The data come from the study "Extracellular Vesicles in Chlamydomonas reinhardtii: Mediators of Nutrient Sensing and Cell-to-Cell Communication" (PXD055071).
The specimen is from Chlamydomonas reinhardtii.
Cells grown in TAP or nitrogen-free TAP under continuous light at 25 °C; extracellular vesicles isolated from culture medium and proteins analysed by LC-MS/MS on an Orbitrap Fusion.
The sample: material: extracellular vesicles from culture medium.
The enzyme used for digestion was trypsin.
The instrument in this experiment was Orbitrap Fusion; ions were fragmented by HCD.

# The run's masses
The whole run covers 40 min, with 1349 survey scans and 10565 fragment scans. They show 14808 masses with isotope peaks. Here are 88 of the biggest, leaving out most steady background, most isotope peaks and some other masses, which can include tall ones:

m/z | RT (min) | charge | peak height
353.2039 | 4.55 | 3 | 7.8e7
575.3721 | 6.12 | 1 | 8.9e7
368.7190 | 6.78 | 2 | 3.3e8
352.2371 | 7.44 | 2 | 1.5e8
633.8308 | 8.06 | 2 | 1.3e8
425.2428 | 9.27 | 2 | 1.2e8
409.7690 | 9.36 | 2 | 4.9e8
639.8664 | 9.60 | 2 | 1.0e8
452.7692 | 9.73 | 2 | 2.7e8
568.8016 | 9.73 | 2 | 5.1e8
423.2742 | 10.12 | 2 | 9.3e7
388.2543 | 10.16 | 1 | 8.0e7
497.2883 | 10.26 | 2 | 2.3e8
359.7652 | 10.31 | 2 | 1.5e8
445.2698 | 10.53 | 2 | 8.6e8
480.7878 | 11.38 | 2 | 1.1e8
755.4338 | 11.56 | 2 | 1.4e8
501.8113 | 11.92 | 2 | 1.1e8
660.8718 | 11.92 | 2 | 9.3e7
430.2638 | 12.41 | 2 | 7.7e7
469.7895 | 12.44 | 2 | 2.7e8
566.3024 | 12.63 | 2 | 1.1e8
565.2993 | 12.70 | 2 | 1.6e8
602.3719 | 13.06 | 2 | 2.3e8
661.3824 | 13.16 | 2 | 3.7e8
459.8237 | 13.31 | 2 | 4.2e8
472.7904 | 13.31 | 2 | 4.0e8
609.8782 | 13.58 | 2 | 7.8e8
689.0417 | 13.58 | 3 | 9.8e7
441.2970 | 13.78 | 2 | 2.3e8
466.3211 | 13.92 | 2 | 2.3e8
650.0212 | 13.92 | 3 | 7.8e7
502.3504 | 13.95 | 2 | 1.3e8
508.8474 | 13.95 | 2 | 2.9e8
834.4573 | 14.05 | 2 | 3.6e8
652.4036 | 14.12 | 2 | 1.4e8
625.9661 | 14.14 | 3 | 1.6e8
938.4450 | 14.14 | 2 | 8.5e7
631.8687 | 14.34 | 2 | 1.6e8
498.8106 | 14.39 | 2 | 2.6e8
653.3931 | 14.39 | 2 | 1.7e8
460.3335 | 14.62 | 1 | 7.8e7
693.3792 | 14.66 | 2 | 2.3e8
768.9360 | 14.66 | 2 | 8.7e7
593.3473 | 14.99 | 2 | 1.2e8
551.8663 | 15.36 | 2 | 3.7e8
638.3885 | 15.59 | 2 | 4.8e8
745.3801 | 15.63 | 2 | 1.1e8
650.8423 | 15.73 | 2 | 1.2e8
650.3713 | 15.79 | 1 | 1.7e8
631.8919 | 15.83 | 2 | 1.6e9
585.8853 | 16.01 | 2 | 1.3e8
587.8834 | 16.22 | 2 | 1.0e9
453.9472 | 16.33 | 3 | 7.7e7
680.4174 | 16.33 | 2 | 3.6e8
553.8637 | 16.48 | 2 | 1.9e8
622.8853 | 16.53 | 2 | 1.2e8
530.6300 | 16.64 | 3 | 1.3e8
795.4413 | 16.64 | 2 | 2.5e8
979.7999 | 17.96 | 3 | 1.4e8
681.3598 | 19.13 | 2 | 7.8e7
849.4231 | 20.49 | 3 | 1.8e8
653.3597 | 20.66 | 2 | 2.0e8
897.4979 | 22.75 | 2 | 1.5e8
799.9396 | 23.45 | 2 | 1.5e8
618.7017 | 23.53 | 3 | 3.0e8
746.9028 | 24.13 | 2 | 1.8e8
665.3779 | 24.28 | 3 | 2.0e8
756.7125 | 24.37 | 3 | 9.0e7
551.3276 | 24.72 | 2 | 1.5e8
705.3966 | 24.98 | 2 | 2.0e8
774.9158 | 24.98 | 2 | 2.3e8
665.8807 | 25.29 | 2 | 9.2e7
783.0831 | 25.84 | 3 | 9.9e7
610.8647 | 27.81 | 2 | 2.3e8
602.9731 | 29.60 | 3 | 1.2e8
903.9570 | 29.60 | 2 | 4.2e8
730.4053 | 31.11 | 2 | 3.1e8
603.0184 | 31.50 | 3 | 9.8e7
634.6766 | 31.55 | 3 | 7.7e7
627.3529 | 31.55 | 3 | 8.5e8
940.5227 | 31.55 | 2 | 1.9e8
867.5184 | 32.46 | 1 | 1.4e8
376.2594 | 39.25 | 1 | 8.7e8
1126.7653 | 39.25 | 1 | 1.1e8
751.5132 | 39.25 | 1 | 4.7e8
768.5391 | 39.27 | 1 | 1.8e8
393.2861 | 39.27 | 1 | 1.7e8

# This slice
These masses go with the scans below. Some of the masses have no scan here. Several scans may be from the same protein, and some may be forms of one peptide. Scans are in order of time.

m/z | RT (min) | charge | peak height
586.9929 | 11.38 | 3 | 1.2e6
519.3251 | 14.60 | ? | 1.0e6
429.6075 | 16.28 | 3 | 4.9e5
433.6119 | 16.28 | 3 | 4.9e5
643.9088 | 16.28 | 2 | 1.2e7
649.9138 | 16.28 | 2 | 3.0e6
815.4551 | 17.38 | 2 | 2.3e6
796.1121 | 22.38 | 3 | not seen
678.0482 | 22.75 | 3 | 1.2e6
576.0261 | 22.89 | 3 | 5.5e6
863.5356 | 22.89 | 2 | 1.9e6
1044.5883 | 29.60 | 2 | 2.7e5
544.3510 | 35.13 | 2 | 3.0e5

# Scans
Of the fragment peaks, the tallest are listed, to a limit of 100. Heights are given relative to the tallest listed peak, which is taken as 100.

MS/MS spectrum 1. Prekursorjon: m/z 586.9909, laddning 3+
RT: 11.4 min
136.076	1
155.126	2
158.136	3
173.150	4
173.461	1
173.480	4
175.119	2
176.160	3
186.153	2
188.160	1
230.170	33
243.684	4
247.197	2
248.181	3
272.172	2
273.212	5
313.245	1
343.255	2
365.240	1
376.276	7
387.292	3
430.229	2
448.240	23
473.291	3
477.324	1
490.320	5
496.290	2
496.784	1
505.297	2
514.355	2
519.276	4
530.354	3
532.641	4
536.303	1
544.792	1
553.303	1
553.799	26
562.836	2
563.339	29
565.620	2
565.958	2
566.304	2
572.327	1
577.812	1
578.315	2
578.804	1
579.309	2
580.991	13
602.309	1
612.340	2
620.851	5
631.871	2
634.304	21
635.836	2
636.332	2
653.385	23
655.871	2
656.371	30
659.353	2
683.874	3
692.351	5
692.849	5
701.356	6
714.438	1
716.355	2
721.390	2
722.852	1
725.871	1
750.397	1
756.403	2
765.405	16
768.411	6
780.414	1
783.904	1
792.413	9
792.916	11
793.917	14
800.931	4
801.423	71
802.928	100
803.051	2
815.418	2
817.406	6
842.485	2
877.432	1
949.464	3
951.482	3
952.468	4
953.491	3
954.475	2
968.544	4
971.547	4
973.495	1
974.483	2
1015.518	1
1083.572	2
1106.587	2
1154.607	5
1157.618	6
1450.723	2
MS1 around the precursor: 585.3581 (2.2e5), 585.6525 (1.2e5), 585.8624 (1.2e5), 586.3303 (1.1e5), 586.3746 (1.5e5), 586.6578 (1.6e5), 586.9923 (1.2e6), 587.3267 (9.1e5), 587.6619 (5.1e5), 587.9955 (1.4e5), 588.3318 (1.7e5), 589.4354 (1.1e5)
Top candidate: (tmt)-W(diox)ADK(tmt)DYNK(tmt) (0.90)
Annotation:
- 376.28: y1
- 490.32: y2
- 653.39: y3
- 768.41: y4
- 563.34: y5^2
- 620.85: y6^2
- 656.37: y7^2
- 448.24: b1
- 519.28: b2
- 634.30: b3
- 496.29: b4^2
- 1106.59: b5
- 553.80: b5^2
- 692.35: b7^2
- 473.29: y2-17
- 750.40: y4-18
- 612.34: y6-17^2
- 544.79: b5-18^2
- 580.99: precursor-18^3
- 659.35: internal ADK(tmt)D
- 136.08: immonium Y
- 230.17: whole tag
- 692.85: b7^2 M+1

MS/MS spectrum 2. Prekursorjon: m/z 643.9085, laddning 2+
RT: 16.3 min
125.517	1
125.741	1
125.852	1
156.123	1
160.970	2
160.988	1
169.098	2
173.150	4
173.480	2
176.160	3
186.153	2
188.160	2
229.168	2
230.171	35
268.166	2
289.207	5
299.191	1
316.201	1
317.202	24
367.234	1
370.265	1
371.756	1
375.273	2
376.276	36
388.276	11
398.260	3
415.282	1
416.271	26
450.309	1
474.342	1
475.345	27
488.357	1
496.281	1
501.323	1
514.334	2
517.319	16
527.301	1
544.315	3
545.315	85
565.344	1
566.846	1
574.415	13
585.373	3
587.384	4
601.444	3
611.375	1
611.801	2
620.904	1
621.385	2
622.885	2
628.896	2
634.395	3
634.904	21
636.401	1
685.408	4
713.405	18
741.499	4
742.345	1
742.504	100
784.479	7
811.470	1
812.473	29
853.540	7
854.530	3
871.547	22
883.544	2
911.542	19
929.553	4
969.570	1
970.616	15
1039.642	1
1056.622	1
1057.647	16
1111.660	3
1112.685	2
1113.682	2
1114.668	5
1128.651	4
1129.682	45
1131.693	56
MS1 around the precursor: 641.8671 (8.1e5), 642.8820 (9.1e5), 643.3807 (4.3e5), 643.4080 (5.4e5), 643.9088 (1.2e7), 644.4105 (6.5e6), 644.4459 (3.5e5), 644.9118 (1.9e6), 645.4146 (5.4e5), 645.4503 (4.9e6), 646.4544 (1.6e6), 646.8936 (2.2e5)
Top candidate: (tmt)-SVEPAVVK(tmt) (0.85)
Annotation:
- 376.28: y1
- 475.35: y2
- 574.42: y3
- 742.50: y5
- 371.76: y5^2
- 871.55: y6
- 970.62: y7
- 317.20: b1
- 416.27: b2
- 545.32: b3
- 713.41: b5
- 812.47: b6
- 911.54: b7
- 853.54: y6-18
- 398.26: b2-18
- 527.30: b3-18
- 289.21: a1
- 388.28: a2
- 517.32: a3
- 685.41: a5
- 784.48: a6
- 883.54: a7
- 634.90: precursor-18^2
- 169.10: internal PA
- 268.17: internal PAV
- 367.23: internal PAVV
- 230.17: whole tag

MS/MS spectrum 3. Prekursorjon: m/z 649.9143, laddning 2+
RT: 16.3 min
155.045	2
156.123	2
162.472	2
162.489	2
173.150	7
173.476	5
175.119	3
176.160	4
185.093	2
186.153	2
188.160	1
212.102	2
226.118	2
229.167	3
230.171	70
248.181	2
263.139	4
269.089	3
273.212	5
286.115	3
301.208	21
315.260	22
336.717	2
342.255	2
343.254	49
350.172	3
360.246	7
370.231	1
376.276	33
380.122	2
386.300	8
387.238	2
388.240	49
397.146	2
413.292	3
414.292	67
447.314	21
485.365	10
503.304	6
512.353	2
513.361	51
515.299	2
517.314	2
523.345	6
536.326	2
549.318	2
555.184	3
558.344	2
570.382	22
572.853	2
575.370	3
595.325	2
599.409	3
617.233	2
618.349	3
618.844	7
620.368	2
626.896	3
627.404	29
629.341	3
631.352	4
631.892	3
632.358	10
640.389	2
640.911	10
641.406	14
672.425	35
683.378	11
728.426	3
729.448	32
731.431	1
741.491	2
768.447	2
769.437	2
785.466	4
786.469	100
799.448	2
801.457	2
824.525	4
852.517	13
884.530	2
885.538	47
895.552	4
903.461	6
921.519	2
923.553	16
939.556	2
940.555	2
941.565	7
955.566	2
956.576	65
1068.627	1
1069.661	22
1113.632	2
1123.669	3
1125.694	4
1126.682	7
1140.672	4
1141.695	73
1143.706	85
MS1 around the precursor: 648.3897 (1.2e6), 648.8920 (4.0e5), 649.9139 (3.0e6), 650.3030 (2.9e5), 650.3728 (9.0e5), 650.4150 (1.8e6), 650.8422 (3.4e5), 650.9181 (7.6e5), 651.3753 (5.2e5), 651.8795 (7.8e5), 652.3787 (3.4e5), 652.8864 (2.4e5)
Top candidate: (tmt)-LAVGGPQAK(tmt) (0.99)
Annotation:
- 376.28: y1
- 447.31: y2
- 575.37: y3
- 672.43: y4
- 336.72: y4^2
- 729.45: y5
- 786.47: y6
- 885.54: y7
- 956.58: y8
- 343.25: b1
- 414.29: b2
- 513.36: b3
- 570.38: b4
- 627.40: b5
- 852.52: b7
- 923.55: b8
- 558.34: y3-17
- 769.44: y6-17
- 939.56: y8-17
- 315.26: a1
- 386.30: a2
- 485.37: a3
- 599.41: a5
- 824.53: a7
- 895.55: a8
- 640.91: precursor-18^2
- 641.41: precursor-17^2
- 212.10: internal GGP
- 226.12: internal PQ
- 230.17: whole tag
- 940.56: y8-17 M+1

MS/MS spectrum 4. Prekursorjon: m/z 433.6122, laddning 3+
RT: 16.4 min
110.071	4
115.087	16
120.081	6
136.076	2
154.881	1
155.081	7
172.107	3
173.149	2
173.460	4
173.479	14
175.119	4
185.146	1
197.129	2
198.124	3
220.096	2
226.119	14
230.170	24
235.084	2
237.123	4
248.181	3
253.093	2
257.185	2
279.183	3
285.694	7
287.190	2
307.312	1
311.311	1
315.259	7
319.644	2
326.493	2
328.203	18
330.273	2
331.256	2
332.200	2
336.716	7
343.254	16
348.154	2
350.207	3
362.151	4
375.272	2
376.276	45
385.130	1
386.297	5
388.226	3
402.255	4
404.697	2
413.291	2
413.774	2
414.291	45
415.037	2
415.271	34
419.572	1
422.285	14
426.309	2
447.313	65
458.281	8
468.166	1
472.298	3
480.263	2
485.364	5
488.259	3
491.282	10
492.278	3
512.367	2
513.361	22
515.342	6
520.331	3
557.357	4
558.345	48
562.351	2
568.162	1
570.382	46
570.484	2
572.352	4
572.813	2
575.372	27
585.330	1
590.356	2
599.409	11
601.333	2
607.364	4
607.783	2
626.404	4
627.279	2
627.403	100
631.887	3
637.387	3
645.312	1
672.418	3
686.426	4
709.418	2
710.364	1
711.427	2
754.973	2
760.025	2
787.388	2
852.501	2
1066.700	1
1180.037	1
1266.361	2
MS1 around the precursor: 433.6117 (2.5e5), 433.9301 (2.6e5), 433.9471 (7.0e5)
Same neutral mass as scan 3, in a different charge state and at about the same time. Recurring here: scan 3's b3, b4, b5, y1, y2, y3, y4 and y4^2.
Top candidate: (tmt)-LAVGGPQAK(tmt) (0.99)
Annotation:
- 376.28: y1
- 447.31: y2
- 575.37: y3
- 672.42: y4
- 336.72: y4^2
- 343.25: b1
- 414.29: b2
- 513.36: b3
- 570.38: b4
- 627.40: b5
- 558.35: y3-17
- 328.20: y4-17^2
- 315.26: a1
- 386.30: a2
- 485.36: a3
- 599.41: a5
- 155.08: internal GP
- 198.12: internal PQ-28
- 226.12: internal PQ
- 230.17: whole tag

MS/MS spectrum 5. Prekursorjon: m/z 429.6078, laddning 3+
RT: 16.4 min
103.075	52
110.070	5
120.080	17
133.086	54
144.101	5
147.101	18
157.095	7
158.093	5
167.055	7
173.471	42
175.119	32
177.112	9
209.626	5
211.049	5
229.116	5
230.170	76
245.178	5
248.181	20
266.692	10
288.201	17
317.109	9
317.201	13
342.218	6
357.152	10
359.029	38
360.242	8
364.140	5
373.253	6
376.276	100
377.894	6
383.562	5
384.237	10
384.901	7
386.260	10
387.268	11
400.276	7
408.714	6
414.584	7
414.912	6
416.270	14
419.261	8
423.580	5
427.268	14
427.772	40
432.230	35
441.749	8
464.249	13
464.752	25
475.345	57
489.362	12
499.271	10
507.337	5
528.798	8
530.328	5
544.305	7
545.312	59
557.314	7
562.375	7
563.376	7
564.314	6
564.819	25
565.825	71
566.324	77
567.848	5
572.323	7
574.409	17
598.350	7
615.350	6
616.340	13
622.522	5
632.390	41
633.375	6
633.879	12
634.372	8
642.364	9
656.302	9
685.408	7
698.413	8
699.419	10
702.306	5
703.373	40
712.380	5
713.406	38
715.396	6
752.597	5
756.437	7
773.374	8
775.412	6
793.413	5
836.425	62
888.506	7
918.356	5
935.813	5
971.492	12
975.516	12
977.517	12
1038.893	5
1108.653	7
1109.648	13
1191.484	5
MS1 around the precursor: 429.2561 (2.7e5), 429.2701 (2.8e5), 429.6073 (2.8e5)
Same neutral mass as scan 2, in a different charge state and at about the same time. Recurring here: scan 2's b1, b2, b3, b5, y1, y2 and y3.
Top candidate: (tmt)-SVEPAVVK(tmt) (0.95)
Annotation:
- 376.28: y1
- 475.35: y2
- 574.41: y3
- 317.20: b1
- 416.27: b2
- 545.31: b3
- 642.36: b4
- 713.41: b5
- 427.27: y6-18^2
- 685.41: a5
- 230.17: whole tag

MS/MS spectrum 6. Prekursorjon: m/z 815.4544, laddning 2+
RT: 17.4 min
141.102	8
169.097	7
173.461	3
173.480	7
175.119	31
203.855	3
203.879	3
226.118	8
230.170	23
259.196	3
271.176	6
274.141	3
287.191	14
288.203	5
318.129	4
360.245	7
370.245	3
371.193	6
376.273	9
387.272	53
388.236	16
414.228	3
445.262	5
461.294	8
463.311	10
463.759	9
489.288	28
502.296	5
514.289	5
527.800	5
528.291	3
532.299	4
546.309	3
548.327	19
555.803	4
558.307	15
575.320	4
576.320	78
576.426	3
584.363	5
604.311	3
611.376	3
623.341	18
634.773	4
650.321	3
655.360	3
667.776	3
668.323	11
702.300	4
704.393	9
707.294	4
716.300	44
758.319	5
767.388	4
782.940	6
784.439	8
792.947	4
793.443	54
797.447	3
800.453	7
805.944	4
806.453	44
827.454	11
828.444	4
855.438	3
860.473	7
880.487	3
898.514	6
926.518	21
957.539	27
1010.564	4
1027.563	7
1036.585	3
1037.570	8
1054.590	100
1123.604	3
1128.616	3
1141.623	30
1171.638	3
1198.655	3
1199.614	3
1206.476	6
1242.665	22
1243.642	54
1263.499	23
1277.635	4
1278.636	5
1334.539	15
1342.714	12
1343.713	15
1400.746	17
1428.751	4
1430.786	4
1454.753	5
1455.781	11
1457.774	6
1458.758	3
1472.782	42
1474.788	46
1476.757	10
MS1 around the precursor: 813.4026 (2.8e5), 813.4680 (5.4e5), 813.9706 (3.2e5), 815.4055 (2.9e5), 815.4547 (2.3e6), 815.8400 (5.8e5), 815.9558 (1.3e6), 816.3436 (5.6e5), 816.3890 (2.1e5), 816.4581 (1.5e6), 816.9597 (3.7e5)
Top candidate: (tmt)-GTTSPPGVTTDVIR (0.99)
Annotation:
- 175.12: y1
- 288.20: y2
- 387.27: y3
- 502.30: y4
- 704.39: y6
- 860.47: y8
- 957.54: y9
- 1054.59: y10
- 527.80: y10^2
- 1141.62: y11
- 1242.67: y12
- 1343.71: y13
- 287.19: b1
- 388.24: b2
- 489.29: b3
- 576.32: b4
- 827.45: b7
- 926.52: b8
- 1027.56: b9
- 1128.62: b10
- 1243.64: b11
- 1342.71: b12
- 1455.78: b13
- 271.18: y2-17
- 370.25: y3-17
- 1036.59: y10-18
- 1037.57: y10-17
- 1123.60: y11-18
- 558.31: b4-18
- 655.36: b5-18
- 259.20: a1
- 360.25: a2
- 461.29: a3
- 548.33: a4
- 806.45: precursor-18^2
- 318.13: internal TTD
- 230.17: whole tag

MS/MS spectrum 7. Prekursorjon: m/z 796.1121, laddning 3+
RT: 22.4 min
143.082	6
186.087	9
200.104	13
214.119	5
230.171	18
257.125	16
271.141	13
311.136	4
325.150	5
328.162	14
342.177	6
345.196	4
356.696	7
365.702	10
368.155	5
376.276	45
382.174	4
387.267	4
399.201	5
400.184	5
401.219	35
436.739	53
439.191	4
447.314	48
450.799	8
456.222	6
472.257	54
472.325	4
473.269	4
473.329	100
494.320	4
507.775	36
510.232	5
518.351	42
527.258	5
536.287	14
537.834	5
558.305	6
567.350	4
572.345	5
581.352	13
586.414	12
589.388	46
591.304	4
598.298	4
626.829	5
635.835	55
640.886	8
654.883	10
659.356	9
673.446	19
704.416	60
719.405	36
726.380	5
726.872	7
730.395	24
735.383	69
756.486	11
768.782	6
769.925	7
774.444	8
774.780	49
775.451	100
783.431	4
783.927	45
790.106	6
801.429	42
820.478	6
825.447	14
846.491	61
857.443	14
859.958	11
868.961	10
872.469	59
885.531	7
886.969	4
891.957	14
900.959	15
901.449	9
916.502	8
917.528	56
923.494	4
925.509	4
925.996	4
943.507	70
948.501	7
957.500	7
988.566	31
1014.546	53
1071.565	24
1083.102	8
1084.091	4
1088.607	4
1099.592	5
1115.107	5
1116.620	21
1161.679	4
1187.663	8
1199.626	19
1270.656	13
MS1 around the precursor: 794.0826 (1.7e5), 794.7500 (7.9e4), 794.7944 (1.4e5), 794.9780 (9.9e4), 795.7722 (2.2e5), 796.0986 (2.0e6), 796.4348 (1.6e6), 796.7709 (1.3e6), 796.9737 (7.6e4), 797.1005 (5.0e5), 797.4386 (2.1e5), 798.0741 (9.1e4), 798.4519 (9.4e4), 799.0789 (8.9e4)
Top candidate: (tmt)-DK(tmt)VVSSSFEEM(ox)SLPK(tmt) (0.99)
Annotation:
- 376.28: y1
- 473.33: y2
- 586.41: y3
- 673.45: y4
- 820.48: y5
- 345.20: b1
- 450.80: b4^2
- 494.32: b5^2
- 537.83: b6^2
- 1161.68: b7
- 581.35: b7^2
- 654.88: b8^2
- 719.41: b9^2
- 783.93: b10^2
- 857.44: b11^2
- 900.96: b12^2
- 957.50: b13^2
- 756.49: y5-64
- 885.53: y6-64
- 572.35: b7-18^2
- 891.96: b12-18^2
- 948.50: b13-18^2
- 774.78: precursor-64^3
- 790.11: precursor-18^3
- 230.17: whole tag

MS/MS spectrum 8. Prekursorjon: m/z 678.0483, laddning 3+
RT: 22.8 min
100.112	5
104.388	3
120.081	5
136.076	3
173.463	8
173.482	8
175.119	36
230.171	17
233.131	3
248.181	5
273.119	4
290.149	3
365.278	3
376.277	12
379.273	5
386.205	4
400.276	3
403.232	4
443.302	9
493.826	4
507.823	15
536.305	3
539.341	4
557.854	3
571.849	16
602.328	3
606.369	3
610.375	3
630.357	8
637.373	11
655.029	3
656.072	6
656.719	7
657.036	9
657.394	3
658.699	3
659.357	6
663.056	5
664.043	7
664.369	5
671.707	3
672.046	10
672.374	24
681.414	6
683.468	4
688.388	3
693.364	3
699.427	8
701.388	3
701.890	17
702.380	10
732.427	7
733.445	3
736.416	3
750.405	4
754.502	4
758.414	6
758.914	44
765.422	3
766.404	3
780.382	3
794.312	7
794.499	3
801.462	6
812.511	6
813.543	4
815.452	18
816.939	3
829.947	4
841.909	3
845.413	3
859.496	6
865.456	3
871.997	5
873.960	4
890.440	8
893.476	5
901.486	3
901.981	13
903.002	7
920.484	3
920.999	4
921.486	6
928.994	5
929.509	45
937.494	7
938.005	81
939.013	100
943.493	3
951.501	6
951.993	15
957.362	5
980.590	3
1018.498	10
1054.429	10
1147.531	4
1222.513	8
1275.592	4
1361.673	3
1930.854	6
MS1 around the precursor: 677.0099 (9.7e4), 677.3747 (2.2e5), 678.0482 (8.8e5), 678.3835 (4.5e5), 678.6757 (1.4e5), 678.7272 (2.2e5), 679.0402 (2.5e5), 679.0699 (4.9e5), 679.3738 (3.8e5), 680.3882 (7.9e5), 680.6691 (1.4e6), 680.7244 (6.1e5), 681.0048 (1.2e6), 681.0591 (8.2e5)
Top candidate: (tmt)-GLK(tmt)QEQMENILDR (0.99)
Annotation:
- 175.12: y1
- 290.15: y2
- 403.23: y3
- 630.36: y5
- 890.44: y7
- 1018.50: y8
- 1147.53: y9
- 1275.59: y10
- 816.94: y11^2
- 400.28: b2
- 379.27: b3^2
- 443.30: b4^2
- 507.82: b5^2
- 571.85: b6^2
- 637.37: b7^2
- 701.89: b8^2
- 758.91: b9^2
- 815.45: b10^2
- 872.00: b11^2
- 929.51: b12^2
- 273.12: y2-17
- 386.21: y3-17
- 750.41: b9-17^2
- 921.00: b12-17^2
- 672.05: precursor-18^3
- 672.37: precursor-17^3
- 230.17: whole tag

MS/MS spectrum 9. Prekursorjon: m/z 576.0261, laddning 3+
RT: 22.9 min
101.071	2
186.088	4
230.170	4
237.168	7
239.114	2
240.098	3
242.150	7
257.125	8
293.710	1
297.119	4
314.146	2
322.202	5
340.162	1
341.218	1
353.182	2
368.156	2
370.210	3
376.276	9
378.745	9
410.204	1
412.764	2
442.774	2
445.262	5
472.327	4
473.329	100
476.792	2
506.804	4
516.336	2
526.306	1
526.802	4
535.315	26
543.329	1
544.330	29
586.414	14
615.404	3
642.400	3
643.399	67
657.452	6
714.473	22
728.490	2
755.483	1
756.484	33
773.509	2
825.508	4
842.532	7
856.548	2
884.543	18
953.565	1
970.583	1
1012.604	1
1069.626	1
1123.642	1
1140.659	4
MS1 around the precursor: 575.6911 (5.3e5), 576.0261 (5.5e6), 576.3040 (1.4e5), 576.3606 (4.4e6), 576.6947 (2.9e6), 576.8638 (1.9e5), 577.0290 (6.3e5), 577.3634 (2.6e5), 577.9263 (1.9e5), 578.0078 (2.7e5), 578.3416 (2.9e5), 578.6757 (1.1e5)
Top candidate: (tmt)-SGAVVLQQGALPK(tmt) (0.99)
Annotation:
- 376.28: y1
- 473.33: y2
- 237.17: y2^2
- 586.41: y3
- 293.71: y3^2
- 657.45: y4
- 714.47: y5
- 842.53: y6
- 970.58: y7
- 445.26: b3
- 544.33: b4
- 643.40: b5
- 756.48: b6
- 884.54: b7
- 1012.60: b8
- 1069.63: b9
- 1140.66: b10
- 825.51: y6-17
- 953.57: y7-17
- 1123.64: b10-17
- 516.34: a4
- 615.40: a5
- 728.49: a6
- 856.55: a7
- 186.09: internal QG
- 242.15: internal LQ
- 257.13: internal QQ
- 314.15: internal QQG
- 341.22: internal VLQ
- 370.21: internal LQQ
- 101.07: immonium Q
- 230.17: whole tag

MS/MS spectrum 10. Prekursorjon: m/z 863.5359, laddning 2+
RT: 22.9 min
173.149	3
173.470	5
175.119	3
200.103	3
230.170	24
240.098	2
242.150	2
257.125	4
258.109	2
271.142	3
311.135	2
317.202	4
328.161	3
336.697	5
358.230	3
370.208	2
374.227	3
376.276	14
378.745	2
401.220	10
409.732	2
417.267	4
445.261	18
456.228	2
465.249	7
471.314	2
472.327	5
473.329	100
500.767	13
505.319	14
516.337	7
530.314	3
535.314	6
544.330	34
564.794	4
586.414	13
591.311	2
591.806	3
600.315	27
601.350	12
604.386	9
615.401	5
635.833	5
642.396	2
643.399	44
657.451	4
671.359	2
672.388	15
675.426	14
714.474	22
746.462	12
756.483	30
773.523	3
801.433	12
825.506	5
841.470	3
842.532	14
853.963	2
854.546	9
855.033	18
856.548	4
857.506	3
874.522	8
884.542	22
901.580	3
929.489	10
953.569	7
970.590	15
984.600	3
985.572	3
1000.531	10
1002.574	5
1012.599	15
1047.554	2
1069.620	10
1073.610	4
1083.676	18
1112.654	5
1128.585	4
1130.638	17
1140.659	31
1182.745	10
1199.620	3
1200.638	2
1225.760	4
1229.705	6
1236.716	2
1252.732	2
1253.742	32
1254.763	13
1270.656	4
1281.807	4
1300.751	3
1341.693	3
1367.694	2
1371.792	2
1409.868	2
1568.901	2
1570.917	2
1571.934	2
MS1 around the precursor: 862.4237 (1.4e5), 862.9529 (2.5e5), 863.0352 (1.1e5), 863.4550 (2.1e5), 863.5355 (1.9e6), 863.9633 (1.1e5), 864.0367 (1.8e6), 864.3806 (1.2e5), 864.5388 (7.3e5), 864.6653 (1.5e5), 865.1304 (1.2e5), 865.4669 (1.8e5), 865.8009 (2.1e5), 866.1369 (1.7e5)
Same neutral mass as scan 9, at another charge and at about the same time. The peaks in common include that scan's b10, y1, y2, y3, y4, y5, y6 and y7.
Top candidate: (tmt)-SGAVVLQQGALPK(tmt) (0.99)
Annotation:
- 376.28: y1
- 473.33: y2
- 586.41: y3
- 657.45: y4
- 714.47: y5
- 842.53: y6
- 970.59: y7
- 1083.68: y8
- 1182.75: y9
- 1281.81: y10
- 1409.87: y12
- 317.20: b1
- 374.23: b2
- 445.26: b3
- 544.33: b4
- 643.40: b5
- 756.48: b6
- 884.54: b7
- 1012.60: b8
- 1069.62: b9
- 1140.66: b10
- 1253.74: b11
- 825.51: y6-17
- 953.57: y7-17
- 1236.72: b11-17
- 417.27: a3
- 516.34: a4
- 615.40: a5
- 856.55: a7
- 984.60: a8
- 242.15: internal LQ
- 257.13: internal QQ
- 370.21: internal LQQ
- 230.17: whole tag

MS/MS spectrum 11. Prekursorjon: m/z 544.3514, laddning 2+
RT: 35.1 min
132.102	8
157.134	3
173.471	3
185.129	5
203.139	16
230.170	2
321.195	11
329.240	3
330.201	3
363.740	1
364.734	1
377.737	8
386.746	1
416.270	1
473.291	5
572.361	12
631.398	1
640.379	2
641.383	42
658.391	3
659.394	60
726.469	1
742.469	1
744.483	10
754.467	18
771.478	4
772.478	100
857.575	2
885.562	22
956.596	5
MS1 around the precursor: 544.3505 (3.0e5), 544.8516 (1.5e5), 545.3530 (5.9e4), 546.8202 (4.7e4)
Top candidate: (tmt)-VSGVSLLAL (0.99)
Annotation:
- 132.10: y1
- 203.14: y2
- 329.24: b1
- 416.27: b2
- 473.29: b3
- 572.36: b4
- 659.39: b5
- 772.48: b6
- 885.56: b7
- 956.60: b8
- 185.13: y2-18
- 641.38: b5-18
- 754.47: b6-18
- 631.40: a5
- 744.48: a6
- 230.17: whole tag

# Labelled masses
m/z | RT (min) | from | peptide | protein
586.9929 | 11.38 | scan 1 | (tmt)-W(diox)ADK(tmt)DYNK(tmt) | Uncharacterized protein (A8IJQ4)
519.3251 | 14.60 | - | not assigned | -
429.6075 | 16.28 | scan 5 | (tmt)-SVEPAVVK(tmt) | CPKG1
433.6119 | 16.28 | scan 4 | (tmt)-LAVGGPQAK(tmt) | CPKG1
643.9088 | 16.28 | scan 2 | (tmt)-SVEPAVVK(tmt) | CPKG1
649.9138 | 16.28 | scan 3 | (tmt)-LAVGGPQAK(tmt) | CPKG1
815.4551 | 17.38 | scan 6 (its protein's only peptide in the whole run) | (tmt)-GTTSPPGVTTDVIR | Methyltransferase FkbM domain-containing protein (A0A2K3DCH6) (rests on one peptide)
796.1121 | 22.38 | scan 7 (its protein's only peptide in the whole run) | (tmt)-DK(tmt)VVSSSFEEM(ox)SLPK(tmt) | plc (rests on one peptide)
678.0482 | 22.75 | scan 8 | (tmt)-GLK(tmt)QEQMENILDR | CPKG1
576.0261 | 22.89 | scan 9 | (tmt)-SGAVVLQQGALPK(tmt) | CPKG1
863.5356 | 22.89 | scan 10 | (tmt)-SGAVVLQQGALPK(tmt) | CPKG1
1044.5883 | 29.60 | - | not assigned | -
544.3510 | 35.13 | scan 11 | (tmt)-VSGVSLLAL | Uncharacterized protein (A8IJQ4)

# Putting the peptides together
- Scans 1 and 11: 2 peptides of Uncharacterized protein (CHLRE_12g504200v5, A8IJQ4). These scans cover residues 22-29 and 124-132 of its 142 residues.
- Scans 2, 3, 4, 5, 8, 9 and 10: 4 peptides of cGMP-dependent protein kinase (CPKG1, Q695H0). These scans cover residues 24-31, 108-116, 189-201 and 430-442 of its 1027 residues.